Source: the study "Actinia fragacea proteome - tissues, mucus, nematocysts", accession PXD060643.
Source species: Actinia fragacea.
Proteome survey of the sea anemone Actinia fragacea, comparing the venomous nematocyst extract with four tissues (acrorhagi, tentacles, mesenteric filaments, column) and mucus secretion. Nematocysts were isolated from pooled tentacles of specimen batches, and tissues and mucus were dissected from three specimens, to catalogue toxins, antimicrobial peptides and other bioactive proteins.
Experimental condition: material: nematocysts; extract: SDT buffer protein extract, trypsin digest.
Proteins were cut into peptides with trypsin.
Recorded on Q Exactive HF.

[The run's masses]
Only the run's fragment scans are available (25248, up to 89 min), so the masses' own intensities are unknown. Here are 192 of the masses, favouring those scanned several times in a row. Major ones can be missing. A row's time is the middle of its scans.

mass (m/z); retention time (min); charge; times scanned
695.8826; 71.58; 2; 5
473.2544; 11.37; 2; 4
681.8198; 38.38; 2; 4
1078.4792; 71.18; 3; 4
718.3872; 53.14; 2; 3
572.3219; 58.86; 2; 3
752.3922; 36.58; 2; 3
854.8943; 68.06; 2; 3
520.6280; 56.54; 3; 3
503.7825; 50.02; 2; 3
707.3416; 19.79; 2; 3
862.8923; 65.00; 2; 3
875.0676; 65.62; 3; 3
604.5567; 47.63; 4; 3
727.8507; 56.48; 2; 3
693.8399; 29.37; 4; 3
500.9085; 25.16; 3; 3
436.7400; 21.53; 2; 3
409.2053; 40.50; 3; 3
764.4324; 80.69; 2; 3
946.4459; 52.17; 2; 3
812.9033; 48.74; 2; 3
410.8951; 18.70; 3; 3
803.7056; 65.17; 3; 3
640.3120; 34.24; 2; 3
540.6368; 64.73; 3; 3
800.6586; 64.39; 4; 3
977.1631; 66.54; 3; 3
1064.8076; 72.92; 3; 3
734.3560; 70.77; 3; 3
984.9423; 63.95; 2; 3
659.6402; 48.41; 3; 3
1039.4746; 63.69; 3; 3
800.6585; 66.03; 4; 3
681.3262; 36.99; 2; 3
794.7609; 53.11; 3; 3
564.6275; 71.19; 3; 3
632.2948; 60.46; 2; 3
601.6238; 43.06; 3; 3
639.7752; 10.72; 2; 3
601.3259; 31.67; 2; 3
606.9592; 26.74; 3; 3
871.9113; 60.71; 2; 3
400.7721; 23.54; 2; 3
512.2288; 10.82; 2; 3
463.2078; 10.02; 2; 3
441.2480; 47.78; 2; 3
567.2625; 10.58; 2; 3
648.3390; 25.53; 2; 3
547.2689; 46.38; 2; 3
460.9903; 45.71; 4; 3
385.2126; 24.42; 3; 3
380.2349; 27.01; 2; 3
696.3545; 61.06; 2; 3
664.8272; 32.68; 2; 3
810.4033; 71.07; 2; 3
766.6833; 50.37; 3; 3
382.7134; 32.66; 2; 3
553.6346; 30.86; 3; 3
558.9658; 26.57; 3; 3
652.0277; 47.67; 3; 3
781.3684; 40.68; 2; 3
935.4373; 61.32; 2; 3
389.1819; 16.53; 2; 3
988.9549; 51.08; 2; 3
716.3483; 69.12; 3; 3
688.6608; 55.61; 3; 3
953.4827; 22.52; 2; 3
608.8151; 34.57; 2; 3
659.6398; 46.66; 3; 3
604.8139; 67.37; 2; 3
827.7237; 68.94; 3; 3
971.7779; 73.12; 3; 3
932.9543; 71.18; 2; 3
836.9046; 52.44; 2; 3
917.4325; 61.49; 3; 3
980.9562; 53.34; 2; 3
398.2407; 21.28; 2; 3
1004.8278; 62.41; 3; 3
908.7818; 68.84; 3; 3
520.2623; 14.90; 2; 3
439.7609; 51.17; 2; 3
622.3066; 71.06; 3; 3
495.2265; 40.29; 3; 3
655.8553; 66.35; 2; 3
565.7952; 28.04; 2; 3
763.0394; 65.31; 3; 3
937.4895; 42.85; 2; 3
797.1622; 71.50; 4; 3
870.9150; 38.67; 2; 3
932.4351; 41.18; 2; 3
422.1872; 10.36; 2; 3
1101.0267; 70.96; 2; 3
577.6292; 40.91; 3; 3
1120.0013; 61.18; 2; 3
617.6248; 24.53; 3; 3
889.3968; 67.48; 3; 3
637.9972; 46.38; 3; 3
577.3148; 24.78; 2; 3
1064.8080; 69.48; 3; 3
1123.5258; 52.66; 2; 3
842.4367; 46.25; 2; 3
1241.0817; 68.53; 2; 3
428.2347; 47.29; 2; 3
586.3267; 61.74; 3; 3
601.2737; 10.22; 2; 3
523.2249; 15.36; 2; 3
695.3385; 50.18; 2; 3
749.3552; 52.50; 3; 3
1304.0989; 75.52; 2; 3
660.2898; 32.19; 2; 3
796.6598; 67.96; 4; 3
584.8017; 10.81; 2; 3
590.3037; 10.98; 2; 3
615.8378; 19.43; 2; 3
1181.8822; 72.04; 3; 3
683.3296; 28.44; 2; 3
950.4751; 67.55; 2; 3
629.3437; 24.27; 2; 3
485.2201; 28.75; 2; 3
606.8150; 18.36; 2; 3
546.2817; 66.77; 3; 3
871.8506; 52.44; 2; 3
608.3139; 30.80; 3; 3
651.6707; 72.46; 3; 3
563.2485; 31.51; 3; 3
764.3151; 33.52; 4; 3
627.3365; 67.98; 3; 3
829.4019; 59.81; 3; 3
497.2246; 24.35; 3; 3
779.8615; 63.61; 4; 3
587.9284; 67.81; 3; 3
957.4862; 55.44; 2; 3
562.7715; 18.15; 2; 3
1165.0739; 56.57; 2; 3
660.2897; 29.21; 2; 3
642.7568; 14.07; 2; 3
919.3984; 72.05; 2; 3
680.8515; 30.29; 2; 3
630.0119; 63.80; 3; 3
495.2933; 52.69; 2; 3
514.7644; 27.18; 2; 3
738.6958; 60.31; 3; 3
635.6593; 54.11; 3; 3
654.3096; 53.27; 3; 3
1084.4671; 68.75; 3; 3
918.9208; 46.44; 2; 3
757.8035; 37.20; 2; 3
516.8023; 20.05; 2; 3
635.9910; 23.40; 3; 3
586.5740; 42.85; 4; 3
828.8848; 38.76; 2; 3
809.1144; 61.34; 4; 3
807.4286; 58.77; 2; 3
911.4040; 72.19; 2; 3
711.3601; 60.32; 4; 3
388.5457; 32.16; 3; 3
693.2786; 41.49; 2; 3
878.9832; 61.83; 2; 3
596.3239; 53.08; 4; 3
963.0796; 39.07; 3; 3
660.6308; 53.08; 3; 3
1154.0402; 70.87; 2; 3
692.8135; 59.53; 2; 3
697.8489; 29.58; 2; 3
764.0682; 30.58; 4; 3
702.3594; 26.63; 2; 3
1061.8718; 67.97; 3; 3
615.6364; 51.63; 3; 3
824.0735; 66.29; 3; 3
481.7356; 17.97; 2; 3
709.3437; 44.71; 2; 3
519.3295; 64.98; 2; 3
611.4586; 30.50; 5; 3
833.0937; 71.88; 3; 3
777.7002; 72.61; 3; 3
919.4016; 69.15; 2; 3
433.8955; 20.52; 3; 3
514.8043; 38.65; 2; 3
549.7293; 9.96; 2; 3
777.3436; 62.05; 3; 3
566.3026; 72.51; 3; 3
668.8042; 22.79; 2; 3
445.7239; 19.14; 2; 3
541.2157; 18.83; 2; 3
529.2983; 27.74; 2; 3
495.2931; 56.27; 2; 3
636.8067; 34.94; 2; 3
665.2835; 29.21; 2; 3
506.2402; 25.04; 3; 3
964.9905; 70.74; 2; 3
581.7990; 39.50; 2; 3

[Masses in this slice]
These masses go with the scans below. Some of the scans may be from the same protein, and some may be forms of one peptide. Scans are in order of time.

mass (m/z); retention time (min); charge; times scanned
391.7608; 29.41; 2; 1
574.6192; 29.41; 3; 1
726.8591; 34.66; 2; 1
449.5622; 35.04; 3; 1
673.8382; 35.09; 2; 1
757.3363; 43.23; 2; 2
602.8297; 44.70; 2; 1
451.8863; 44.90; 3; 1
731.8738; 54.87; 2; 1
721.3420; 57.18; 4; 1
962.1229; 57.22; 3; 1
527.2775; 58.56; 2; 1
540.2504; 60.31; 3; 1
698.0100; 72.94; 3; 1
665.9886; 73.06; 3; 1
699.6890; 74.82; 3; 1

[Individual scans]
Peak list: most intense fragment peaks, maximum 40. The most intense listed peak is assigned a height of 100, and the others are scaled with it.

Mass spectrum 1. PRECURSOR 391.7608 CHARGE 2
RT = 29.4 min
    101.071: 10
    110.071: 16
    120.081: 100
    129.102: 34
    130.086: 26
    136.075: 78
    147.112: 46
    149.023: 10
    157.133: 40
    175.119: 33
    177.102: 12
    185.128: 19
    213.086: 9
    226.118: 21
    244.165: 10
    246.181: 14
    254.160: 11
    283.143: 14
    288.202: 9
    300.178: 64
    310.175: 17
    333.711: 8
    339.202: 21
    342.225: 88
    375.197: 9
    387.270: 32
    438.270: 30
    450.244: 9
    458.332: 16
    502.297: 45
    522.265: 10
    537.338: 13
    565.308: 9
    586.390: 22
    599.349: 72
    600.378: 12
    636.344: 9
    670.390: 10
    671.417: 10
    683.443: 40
Putative peptide: VPQLVVK
Assignment confidence: confident, 99%
Fragment assignments: 147.11 -> y1, 246.18 -> y2, 458.33 -> y4, 586.39 -> y5, 683.44 -> y6, 342.23 -> y6^2+, 438.27 -> b4, 537.34 -> b5, 129.10 -> y1-H2O, 130.09 -> y1-NH3, 333.71 -> y6-NH3^2+, 339.20 -> int PQL, 101.07 -> imm(Q)

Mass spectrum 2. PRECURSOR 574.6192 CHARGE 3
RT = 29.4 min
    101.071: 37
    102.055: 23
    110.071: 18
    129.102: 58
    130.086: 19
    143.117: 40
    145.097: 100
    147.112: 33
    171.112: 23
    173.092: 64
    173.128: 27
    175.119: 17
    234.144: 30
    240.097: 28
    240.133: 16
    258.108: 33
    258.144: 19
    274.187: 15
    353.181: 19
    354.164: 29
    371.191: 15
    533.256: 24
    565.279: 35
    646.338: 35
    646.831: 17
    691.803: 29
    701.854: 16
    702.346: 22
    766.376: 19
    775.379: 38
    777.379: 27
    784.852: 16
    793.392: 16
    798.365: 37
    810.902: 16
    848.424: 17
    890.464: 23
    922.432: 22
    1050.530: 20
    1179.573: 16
Putative peptide: TAEQVE[Methyl]KEEESTLSK
Assignment confidence: tentative, 45%
Also possible: TAE[Methyl]QVEKEEESTLSK, doubtful, 35%
Fragment assignments, taking the likeliest candidate: 147.11 -> y1, 234.14 -> y2, 793.39 -> y7, 922.43 -> y8, 1050.53 -> y9, 646.83 -> y11^2+, 775.38 -> y13^2+, 810.90 -> y14^2+, 173.09 -> b2, 129.10 -> y1-H2O, 130.09 -> y1-NH3, 646.34 -> y6-H2O, 701.85 -> y12-H2O^2+, 702.35 -> y12-NH3^2+, 766.38 -> y13-H2O^2+, 145.10 -> a2, 240.10 -> int EQ-H2O, 240.13 -> int KE-H2O, 258.11 -> int EQ, 258.14 -> int KE, 353.18 -> int QVE[Methyl]-H2O, 371.19 -> int QVE[Methyl], 101.07 -> imm(Q), 102.06 -> imm(E)

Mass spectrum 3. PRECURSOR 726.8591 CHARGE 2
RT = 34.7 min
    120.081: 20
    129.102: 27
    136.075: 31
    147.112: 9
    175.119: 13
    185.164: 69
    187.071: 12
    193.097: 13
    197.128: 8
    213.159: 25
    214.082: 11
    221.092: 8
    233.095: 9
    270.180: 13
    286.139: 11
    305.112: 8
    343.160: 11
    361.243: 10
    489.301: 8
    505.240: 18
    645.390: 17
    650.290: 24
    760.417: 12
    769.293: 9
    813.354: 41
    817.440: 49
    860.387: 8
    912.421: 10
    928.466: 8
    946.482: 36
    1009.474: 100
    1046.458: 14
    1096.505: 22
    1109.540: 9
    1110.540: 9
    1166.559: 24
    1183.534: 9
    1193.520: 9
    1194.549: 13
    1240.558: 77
Putative peptide: LVGSSPVYSEC[Carbamidomethyl]VR
Assignment confidence: confident, 99%
Fragment assignments: 175.12 -> y1, 650.29 -> y5, 813.35 -> y6, 912.42 -> y7, 1009.47 -> y8, 505.24 -> y8^2+, 1096.51 -> y9, 1183.53 -> y10, 1240.56 -> y11, 213.16 -> b2, 270.18 -> b3, 185.16 -> a2, 197.13 -> int PV, 136.08 -> imm(Y)

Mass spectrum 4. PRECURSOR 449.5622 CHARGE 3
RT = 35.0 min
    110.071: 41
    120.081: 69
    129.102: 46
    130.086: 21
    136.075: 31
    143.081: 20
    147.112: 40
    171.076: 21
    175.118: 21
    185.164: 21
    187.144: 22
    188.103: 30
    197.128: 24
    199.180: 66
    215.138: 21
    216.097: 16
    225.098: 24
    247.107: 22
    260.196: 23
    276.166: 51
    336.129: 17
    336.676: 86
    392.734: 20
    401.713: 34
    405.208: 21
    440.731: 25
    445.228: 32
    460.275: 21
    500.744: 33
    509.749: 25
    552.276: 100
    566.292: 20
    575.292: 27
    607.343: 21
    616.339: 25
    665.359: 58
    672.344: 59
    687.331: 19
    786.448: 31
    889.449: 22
Putative peptide: NTLESHIFETR
Assignment confidence: confident, 99%
Fragment assignments: 175.12 -> y1, 276.17 -> y2, 405.21 -> y3, 552.28 -> y4, 665.36 -> y5, 401.71 -> y6^2+, 889.45 -> y7, 445.23 -> y7^2+, 509.75 -> y8^2+, 566.29 -> y9^2+, 216.10 -> b2, 500.74 -> y8-H2O^2+, 188.10 -> a2, 187.14 -> int TL-CO, 197.13 -> int TL-H2O, 215.14 -> int TL, 225.10 -> int SH, 110.07 -> imm(H), 120.08 -> imm(F)

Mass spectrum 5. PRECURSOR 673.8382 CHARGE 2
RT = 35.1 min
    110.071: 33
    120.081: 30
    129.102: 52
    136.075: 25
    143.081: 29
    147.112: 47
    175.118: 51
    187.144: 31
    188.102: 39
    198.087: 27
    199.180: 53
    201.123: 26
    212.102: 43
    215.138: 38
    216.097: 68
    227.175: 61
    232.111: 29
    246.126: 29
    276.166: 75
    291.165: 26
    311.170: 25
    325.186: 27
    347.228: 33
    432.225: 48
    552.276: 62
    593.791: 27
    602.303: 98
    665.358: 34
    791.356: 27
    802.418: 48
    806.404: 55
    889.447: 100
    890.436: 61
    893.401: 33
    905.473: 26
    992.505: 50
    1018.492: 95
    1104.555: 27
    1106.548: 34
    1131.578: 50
The same neutral mass as scan 4, in a different charge state and at about the same time. Shared peaks include scan 4's b2, y1, y2, y4, y5 and y7.
Putative peptide: NTLESHIFETR
Assignment confidence: confident, 99%
Fragment assignments: 175.12 -> y1, 276.17 -> y2, 552.28 -> y4, 665.36 -> y5, 802.42 -> y6, 889.45 -> y7, 1018.49 -> y8, 1131.58 -> y9, 216.10 -> b2, 198.09 -> b2-H2O, 311.17 -> b3-H2O, 188.10 -> a2, 187.14 -> int TL-CO, 215.14 -> int TL, 110.07 -> imm(H), 120.08 -> imm(F)

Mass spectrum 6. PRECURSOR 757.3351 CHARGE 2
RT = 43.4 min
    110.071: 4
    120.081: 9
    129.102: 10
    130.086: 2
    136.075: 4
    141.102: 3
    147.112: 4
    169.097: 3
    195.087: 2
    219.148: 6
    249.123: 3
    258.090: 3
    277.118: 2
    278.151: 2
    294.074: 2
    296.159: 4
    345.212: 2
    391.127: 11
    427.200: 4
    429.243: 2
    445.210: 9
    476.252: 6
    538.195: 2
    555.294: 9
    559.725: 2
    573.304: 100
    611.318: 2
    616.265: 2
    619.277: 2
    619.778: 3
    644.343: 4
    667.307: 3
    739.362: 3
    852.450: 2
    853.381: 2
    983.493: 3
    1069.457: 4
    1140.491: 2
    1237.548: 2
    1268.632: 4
Putative peptide: FEPATDWSSC[Carbamidomethyl]SVK
Assignment confidence: confident, 99%
Fragment assignments: 147.11 -> y1, 667.31 -> y6, 853.38 -> y7, 427.20 -> y7^2+, 1069.46 -> y9, 1140.49 -> y10, 1237.55 -> y11, 619.28 -> y11^2+, 277.12 -> b2, 445.21 -> b4, 129.10 -> y1-H2O, 130.09 -> y1-NH3, 249.12 -> a2, 120.08 -> imm(F), 619.78 -> y11^2+ isotope

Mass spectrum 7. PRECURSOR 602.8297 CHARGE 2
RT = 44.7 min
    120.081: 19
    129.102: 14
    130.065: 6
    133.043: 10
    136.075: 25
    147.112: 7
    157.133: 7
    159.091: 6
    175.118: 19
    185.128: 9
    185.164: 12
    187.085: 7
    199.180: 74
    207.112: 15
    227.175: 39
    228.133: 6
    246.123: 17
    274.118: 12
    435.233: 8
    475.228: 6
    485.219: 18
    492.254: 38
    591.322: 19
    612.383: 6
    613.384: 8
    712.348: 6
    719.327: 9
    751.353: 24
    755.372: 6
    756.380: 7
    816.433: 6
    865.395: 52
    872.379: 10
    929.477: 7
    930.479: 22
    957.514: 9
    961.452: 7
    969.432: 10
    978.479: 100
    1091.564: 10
Putative peptide: IILNC[Carbamidomethyl]VGPYR
Assignment confidence: confident, 99%
Fragment assignments: 175.12 -> y1, 435.23 -> y3, 492.25 -> y4, 591.32 -> y5, 751.35 -> y6, 865.40 -> y7, 978.48 -> y8, 1091.56 -> y9, 227.18 -> b2, 475.23 -> y4-NH3, 961.45 -> y8-NH3, 199.18 -> a2, 228.13 -> int LN, 133.04 -> imm(C(cam)), 136.08 -> imm(Y)

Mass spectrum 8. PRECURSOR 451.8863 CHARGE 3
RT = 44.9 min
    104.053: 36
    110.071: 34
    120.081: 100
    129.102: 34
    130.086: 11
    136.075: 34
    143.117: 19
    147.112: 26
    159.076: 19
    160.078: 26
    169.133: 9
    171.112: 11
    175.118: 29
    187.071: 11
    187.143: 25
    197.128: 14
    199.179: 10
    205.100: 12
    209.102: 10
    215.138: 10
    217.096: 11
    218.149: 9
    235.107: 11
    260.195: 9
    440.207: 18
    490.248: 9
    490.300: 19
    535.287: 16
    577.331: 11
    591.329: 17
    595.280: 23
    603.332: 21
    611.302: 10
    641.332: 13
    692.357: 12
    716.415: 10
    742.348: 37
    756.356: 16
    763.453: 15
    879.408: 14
Putative peptide: no confident match

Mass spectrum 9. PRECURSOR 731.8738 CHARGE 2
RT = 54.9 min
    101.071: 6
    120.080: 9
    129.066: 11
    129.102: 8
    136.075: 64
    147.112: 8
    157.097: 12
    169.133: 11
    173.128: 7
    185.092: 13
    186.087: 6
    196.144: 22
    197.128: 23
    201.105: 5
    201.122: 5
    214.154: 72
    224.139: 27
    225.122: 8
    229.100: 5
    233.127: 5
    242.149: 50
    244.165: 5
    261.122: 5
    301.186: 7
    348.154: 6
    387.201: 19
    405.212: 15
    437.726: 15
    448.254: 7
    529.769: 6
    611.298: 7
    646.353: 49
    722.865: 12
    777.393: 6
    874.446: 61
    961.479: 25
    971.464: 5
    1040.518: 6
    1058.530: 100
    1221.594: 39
Putative peptide: QIYPSPMPTFGPK
Assignment confidence: confident, 99%
Fragment assignments: 147.11 -> y1, 244.17 -> y2, 301.19 -> y3, 448.25 -> y4, 646.35 -> y6, 777.39 -> y7, 874.45 -> y8, 437.73 -> y8^2+, 961.48 -> y9, 1058.53 -> y10, 529.77 -> y10^2+, 1221.59 -> y11, 611.30 -> y11^2+, 242.15 -> b2, 405.21 -> b3, 129.10 -> y1-H2O, 1040.52 -> y10-H2O, 224.14 -> b2-H2O, 225.12 -> b2-NH3, 387.20 -> b3-H2O, 101.07 -> a1, 214.15 -> a2, 722.87 -> prec-H2O^2+, 157.10 -> int PS-CO, 185.09 -> int PS, 201.11 -> int PM-CO, 229.10 -> int PM, 233.13 -> int YP-CO, 261.12 -> int YP, 348.15 -> int YPS, 120.08 -> imm(F), 136.08 -> imm(Y)

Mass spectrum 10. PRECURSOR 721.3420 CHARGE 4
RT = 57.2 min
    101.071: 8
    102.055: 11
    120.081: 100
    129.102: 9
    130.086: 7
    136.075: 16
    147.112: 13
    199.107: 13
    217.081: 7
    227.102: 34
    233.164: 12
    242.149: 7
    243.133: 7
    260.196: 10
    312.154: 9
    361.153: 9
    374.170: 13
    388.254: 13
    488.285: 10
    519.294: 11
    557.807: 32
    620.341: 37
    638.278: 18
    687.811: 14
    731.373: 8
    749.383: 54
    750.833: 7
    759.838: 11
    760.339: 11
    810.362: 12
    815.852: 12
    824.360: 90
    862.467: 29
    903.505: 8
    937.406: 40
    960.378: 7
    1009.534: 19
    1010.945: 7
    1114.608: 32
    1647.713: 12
Putative peptide: AAVENQC[Carbamidomethyl]HHLDVSGEPEFLETMQLK
Assignment confidence: confident, 99%
Fragment assignments: 147.11 -> y1, 260.20 -> y2, 388.25 -> y3, 519.29 -> y4, 620.34 -> y5, 749.38 -> y6, 862.47 -> y7, 1009.53 -> y8, 242.15 -> b3, 638.28 -> b11^2+, 687.81 -> b12^2+, 759.84 -> b14^2+, 1647.71 -> b15, 824.36 -> b15^2+, 937.41 -> b17^2+, 1010.95 -> b18^2+, 129.10 -> y1-H2O, 130.09 -> y1-NH3, 731.37 -> y6-H2O, 750.83 -> b14-H2O^2+, 815.85 -> b15-NH3^2+, 199.11 -> int EP-CO, 227.10 -> int EP, 243.13 -> int LE, 361.15 -> int TMQ, 374.17 -> int PEF, 101.07 -> imm(Q), 102.06 -> imm(E), 120.08 -> imm(F), 760.34 -> b14^2+ isotope

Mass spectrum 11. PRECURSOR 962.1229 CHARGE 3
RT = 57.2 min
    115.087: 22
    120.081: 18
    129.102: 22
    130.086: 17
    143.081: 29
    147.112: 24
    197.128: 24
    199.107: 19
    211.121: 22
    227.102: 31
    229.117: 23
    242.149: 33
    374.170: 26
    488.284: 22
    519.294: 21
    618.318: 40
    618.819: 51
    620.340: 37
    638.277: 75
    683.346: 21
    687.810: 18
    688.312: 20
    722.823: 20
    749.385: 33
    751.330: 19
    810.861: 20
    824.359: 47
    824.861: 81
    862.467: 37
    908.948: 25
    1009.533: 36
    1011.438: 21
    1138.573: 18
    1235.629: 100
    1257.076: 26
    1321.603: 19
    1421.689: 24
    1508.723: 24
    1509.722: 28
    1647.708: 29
Putative peptide: AAVENQC[Carbamidomethyl]HHLDVSGEPEFLETMQLK isolated at M+2
Assignment confidence: confident, 99%
Fragment assignments: 147.11 -> y1, 519.29 -> y4, 620.34 -> y5, 749.39 -> y6, 862.47 -> y7, 1009.53 -> y8, 1138.57 -> y9, 1235.63 -> y10, 618.32 -> y10^2+, 1421.69 -> y12, 1508.72 -> y13, 143.08 -> b2, 242.15 -> b3, 638.28 -> b11^2+, 687.81 -> b12^2+, 1647.71 -> b15, 824.36 -> b15^2+, 129.10 -> y1-H2O, 130.09 -> y1-NH3, 751.33 -> b14-NH3^2+, 115.09 -> a2, 199.11 -> int EP-CO, 227.10 -> int EP, 229.12 -> int VE, 374.17 -> int PEF, 120.08 -> imm(F), 618.82 -> y10^2+ isotope, 688.31 -> b12^2+ isotope, 824.86 -> b15^2+ isotope, 1509.72 -> y13 isotope

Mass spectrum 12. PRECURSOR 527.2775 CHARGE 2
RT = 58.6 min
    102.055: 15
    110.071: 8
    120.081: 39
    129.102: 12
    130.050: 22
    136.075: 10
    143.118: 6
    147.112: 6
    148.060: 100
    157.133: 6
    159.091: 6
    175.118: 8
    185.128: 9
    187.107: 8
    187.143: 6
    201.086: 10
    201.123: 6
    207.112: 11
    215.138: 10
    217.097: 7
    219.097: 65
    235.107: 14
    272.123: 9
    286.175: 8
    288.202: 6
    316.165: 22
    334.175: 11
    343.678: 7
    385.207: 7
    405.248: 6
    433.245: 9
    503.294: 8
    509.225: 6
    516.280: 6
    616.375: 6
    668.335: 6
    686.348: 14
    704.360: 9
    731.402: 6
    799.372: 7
Putative peptide: FSVVSTTLAE
Assignment confidence: confident, 99%
Fragment assignments: 148.06 -> y1, 219.10 -> y2, 235.11 -> b2, 334.18 -> b3, 433.25 -> b4, 130.05 -> y1-H2O, 201.09 -> y2-H2O, 217.10 -> b2-H2O, 316.17 -> b3-H2O, 704.36 -> b7-H2O, 207.11 -> a2, 405.25 -> a4, 157.13 -> int LA-CO, 185.13 -> int LA, 187.11 -> int SV, 187.14 -> int TL-CO, 215.14 -> int TL, 286.18 -> int SVV, 102.06 -> imm(E), 120.08 -> imm(F)

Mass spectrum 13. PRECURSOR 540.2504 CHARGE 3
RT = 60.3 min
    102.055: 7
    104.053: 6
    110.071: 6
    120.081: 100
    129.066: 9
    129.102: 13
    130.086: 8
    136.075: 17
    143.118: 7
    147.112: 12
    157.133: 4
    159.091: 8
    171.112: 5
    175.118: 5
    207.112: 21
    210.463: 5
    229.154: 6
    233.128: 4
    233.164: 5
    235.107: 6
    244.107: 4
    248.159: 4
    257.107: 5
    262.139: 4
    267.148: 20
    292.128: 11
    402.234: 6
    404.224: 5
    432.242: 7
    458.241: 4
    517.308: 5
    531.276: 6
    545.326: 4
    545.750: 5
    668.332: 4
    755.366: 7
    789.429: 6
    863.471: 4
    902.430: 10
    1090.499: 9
Putative peptide: FFSFGMFSHEGPTK
Assignment confidence: confident, 99%
Fragment assignments: 147.11 -> y1, 248.16 -> y2, 402.23 -> y4, 531.28 -> y5, 668.33 -> y6, 755.37 -> y7, 902.43 -> y8, 1090.50 -> y10, 545.75 -> y10^2+, 129.10 -> y1-H2O, 130.09 -> y1-NH3, 267.15 -> a2, 207.11 -> int FS-CO, 235.11 -> int FS, 292.13 -> int SFG, 102.06 -> imm(E), 104.05 -> imm(M), 110.07 -> imm(H), 120.08 -> imm(F)

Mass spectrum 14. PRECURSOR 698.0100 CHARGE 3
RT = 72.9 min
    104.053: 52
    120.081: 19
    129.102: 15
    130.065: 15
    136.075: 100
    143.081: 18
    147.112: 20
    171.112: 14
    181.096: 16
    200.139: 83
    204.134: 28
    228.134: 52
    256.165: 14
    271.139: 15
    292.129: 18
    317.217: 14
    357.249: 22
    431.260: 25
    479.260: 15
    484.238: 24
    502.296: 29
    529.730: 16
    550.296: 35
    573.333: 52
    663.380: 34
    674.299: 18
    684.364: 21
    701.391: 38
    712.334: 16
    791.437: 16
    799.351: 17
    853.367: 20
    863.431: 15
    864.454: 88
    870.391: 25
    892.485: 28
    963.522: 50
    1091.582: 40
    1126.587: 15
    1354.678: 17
Putative peptide: NINADEAAAMGAVYQAANLGK
Assignment confidence: confident, 99%
Fragment assignments: 147.11 -> y1, 204.13 -> y2, 317.22 -> y3, 431.26 -> y4, 502.30 -> y5, 573.33 -> y6, 701.39 -> y7, 864.45 -> y8, 963.52 -> y9, 1091.58 -> y11, 228.13 -> b2, 799.35 -> b8, 870.39 -> b9, 129.10 -> y1-H2O, 684.36 -> y7-NH3, 853.37 -> b9-NH3, 200.14 -> a2, 171.11 -> int AV, 271.14 -> int QAA, 292.13 -> int YQ, 104.05 -> imm(M), 136.08 -> imm(Y)
Likely co-fragmented peptide: AALPTVGEPMYATQLANFAK [z=3] - 143.08 -> b2, 256.17 -> b3, 479.26 -> y4, 550.30 -> y5, 663.38 -> y6, 791.44 -> y7, 892.49 -> y8, 1126.59 -> y10, 1354.68 -> y12

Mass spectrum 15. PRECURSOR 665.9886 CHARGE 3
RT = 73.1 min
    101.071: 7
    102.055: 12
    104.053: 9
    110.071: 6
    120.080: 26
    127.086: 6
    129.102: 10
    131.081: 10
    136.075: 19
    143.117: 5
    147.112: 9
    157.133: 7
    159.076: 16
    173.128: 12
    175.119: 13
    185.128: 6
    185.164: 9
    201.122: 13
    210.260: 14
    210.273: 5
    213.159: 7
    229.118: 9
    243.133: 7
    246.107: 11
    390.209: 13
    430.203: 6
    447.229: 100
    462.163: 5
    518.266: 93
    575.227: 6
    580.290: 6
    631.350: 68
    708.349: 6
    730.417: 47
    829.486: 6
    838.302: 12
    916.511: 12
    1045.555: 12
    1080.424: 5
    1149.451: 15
Putative peptide: SASMTMNDIESVVLAGGGTR
Assignment confidence: confident, 99%
Fragment assignments: 175.12 -> y1, 390.21 -> y4, 447.23 -> y5, 518.27 -> y6, 631.35 -> y7, 730.42 -> y8, 829.49 -> y9, 916.51 -> y10, 1045.56 -> y11, 159.08 -> b2, 246.11 -> b3, 838.30 -> b8, 1080.42 -> b10, 430.20 -> y5-NH3, 1149.45 -> b11-H2O, 131.08 -> a2, 157.13 -> int LA-CO, 185.13 -> int LA, 185.16 -> int VL-CO, 201.12 -> int DI-CO, 213.16 -> int VL, 229.12 -> int DI, 243.13 -> int IE, 462.16 -> int TMND, 102.06 -> imm(E), 104.05 -> imm(M)

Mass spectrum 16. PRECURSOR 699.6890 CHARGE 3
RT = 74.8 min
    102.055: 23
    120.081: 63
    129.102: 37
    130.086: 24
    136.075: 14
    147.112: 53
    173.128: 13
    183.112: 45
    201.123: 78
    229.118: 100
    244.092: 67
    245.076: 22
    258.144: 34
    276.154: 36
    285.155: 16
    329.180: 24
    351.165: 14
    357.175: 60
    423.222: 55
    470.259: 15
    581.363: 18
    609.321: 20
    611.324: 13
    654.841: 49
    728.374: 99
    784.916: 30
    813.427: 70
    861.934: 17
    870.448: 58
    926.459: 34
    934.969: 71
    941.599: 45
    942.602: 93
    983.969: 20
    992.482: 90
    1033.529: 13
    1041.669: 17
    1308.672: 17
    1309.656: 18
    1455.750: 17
Putative peptide: LDENGLFSLDRVESVFEK
Assignment confidence: confident, 99%
Fragment assignments: 147.11 -> y1, 276.15 -> y2, 423.22 -> y3, 609.32 -> y5, 611.32 -> y10^2+, 1308.67 -> y11, 654.84 -> y11^2+, 1455.75 -> y12, 728.37 -> y12^2+, 784.92 -> y13^2+, 813.43 -> y14^2+, 870.45 -> y15^2+, 934.97 -> y16^2+, 992.48 -> y17^2+, 229.12 -> b2, 129.10 -> y1-H2O, 130.09 -> y1-NH3, 258.14 -> y2-H2O, 861.93 -> y15-NH3^2+, 926.46 -> y16-NH3^2+, 983.97 -> y17-NH3^2+, 201.12 -> a2, 244.09 -> int EN, 245.08 -> int DE, 285.16 -> int NGL, 102.06 -> imm(E), 120.08 -> imm(F)

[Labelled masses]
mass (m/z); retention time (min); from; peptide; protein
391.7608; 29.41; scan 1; VPQLVVK; Hypoxia up-regulated protein 1 (A0A6P8H4W9)
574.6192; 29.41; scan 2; TAEQVE[Methyl]KEEESTLSK (only a guess); Hypoxia up-regulated protein 1 (A0A6P8H4W9), if the peptide is right
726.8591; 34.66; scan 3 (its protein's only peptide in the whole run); LVGSSPVYSEC[Carbamidomethyl]VR; Exocyst complex component 5 (A0A6P8I6D6) (rests on one peptide)
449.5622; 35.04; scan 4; NTLESHIFETR; Hypoxia up-regulated protein 1 (A0A6P8H4W9)
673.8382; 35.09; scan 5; NTLESHIFETR; Hypoxia up-regulated protein 1 (A0A6P8H4W9)
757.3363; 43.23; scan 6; FEPATDWSSC[Carbamidomethyl]SVK; Zinc metalloproteinase-disintegrin-like atrase-A (A0A6P8I559)
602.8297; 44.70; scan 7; IILNC[Carbamidomethyl]VGPYR; Saccharopine dehydrogenase-like oxidoreductase (A0A6P8HSK2)
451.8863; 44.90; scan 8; unassigned; -
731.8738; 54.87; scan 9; QIYPSPMPTFGPK; Saccharopine dehydrogenase-like oxidoreductase (A0A6P8HSK2)
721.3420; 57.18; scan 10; AAVENQC[Carbamidomethyl]HHLDVSGEPEFLETMQLK; Saccharopine dehydrogenase-like oxidoreductase (A0A6P8HSK2)
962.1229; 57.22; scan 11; AAVENQC[Carbamidomethyl]HHLDVSGEPEFLETMQLK isolated at M+2; Saccharopine dehydrogenase-like oxidoreductase (A0A6P8HSK2)
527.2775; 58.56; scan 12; FSVVSTTLAE; Saccharopine dehydrogenase-like oxidoreductase (A0A6P8HSK2)
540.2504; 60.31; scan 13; FFSFGMFSHEGPTK; Saccharopine dehydrogenase-like oxidoreductase (A0A6P8HSK2)
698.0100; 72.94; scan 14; NINADEAAAMGAVYQAANLGK; Hypoxia up-regulated protein 1 (A0A6P8H4W9)
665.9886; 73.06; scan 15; SASMTMNDIESVVLAGGGTR; Hypoxia up-regulated protein 1 (A0A6P8H4W9)
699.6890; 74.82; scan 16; LDENGLFSLDRVESVFEK; Hypoxia up-regulated protein 1 (A0A6P8H4W9)

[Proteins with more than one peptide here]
- Scans 1, 4, 5, 14, 15 and 16: 5 peptides of Hypoxia up-regulated protein 1 (LOC116287920, A0A6P8H4W9, Actinia tenebrosa). These scans cover residues 58-64, 169-188, 208-228, 346-363 and 551-561 of its 850 residues. Scan 2 may belong here too.
- Scans 7, 9, 10, 11, 12 and 13: 5 peptides of Saccharopine dehydrogenase-like oxidoreductase (LOC116292468, A0A6P8HSK2, Actinia tenebrosa). These scans cover residues 88-97, 106-130, 212-224, 311-324 and 418-427 of its 427 residues.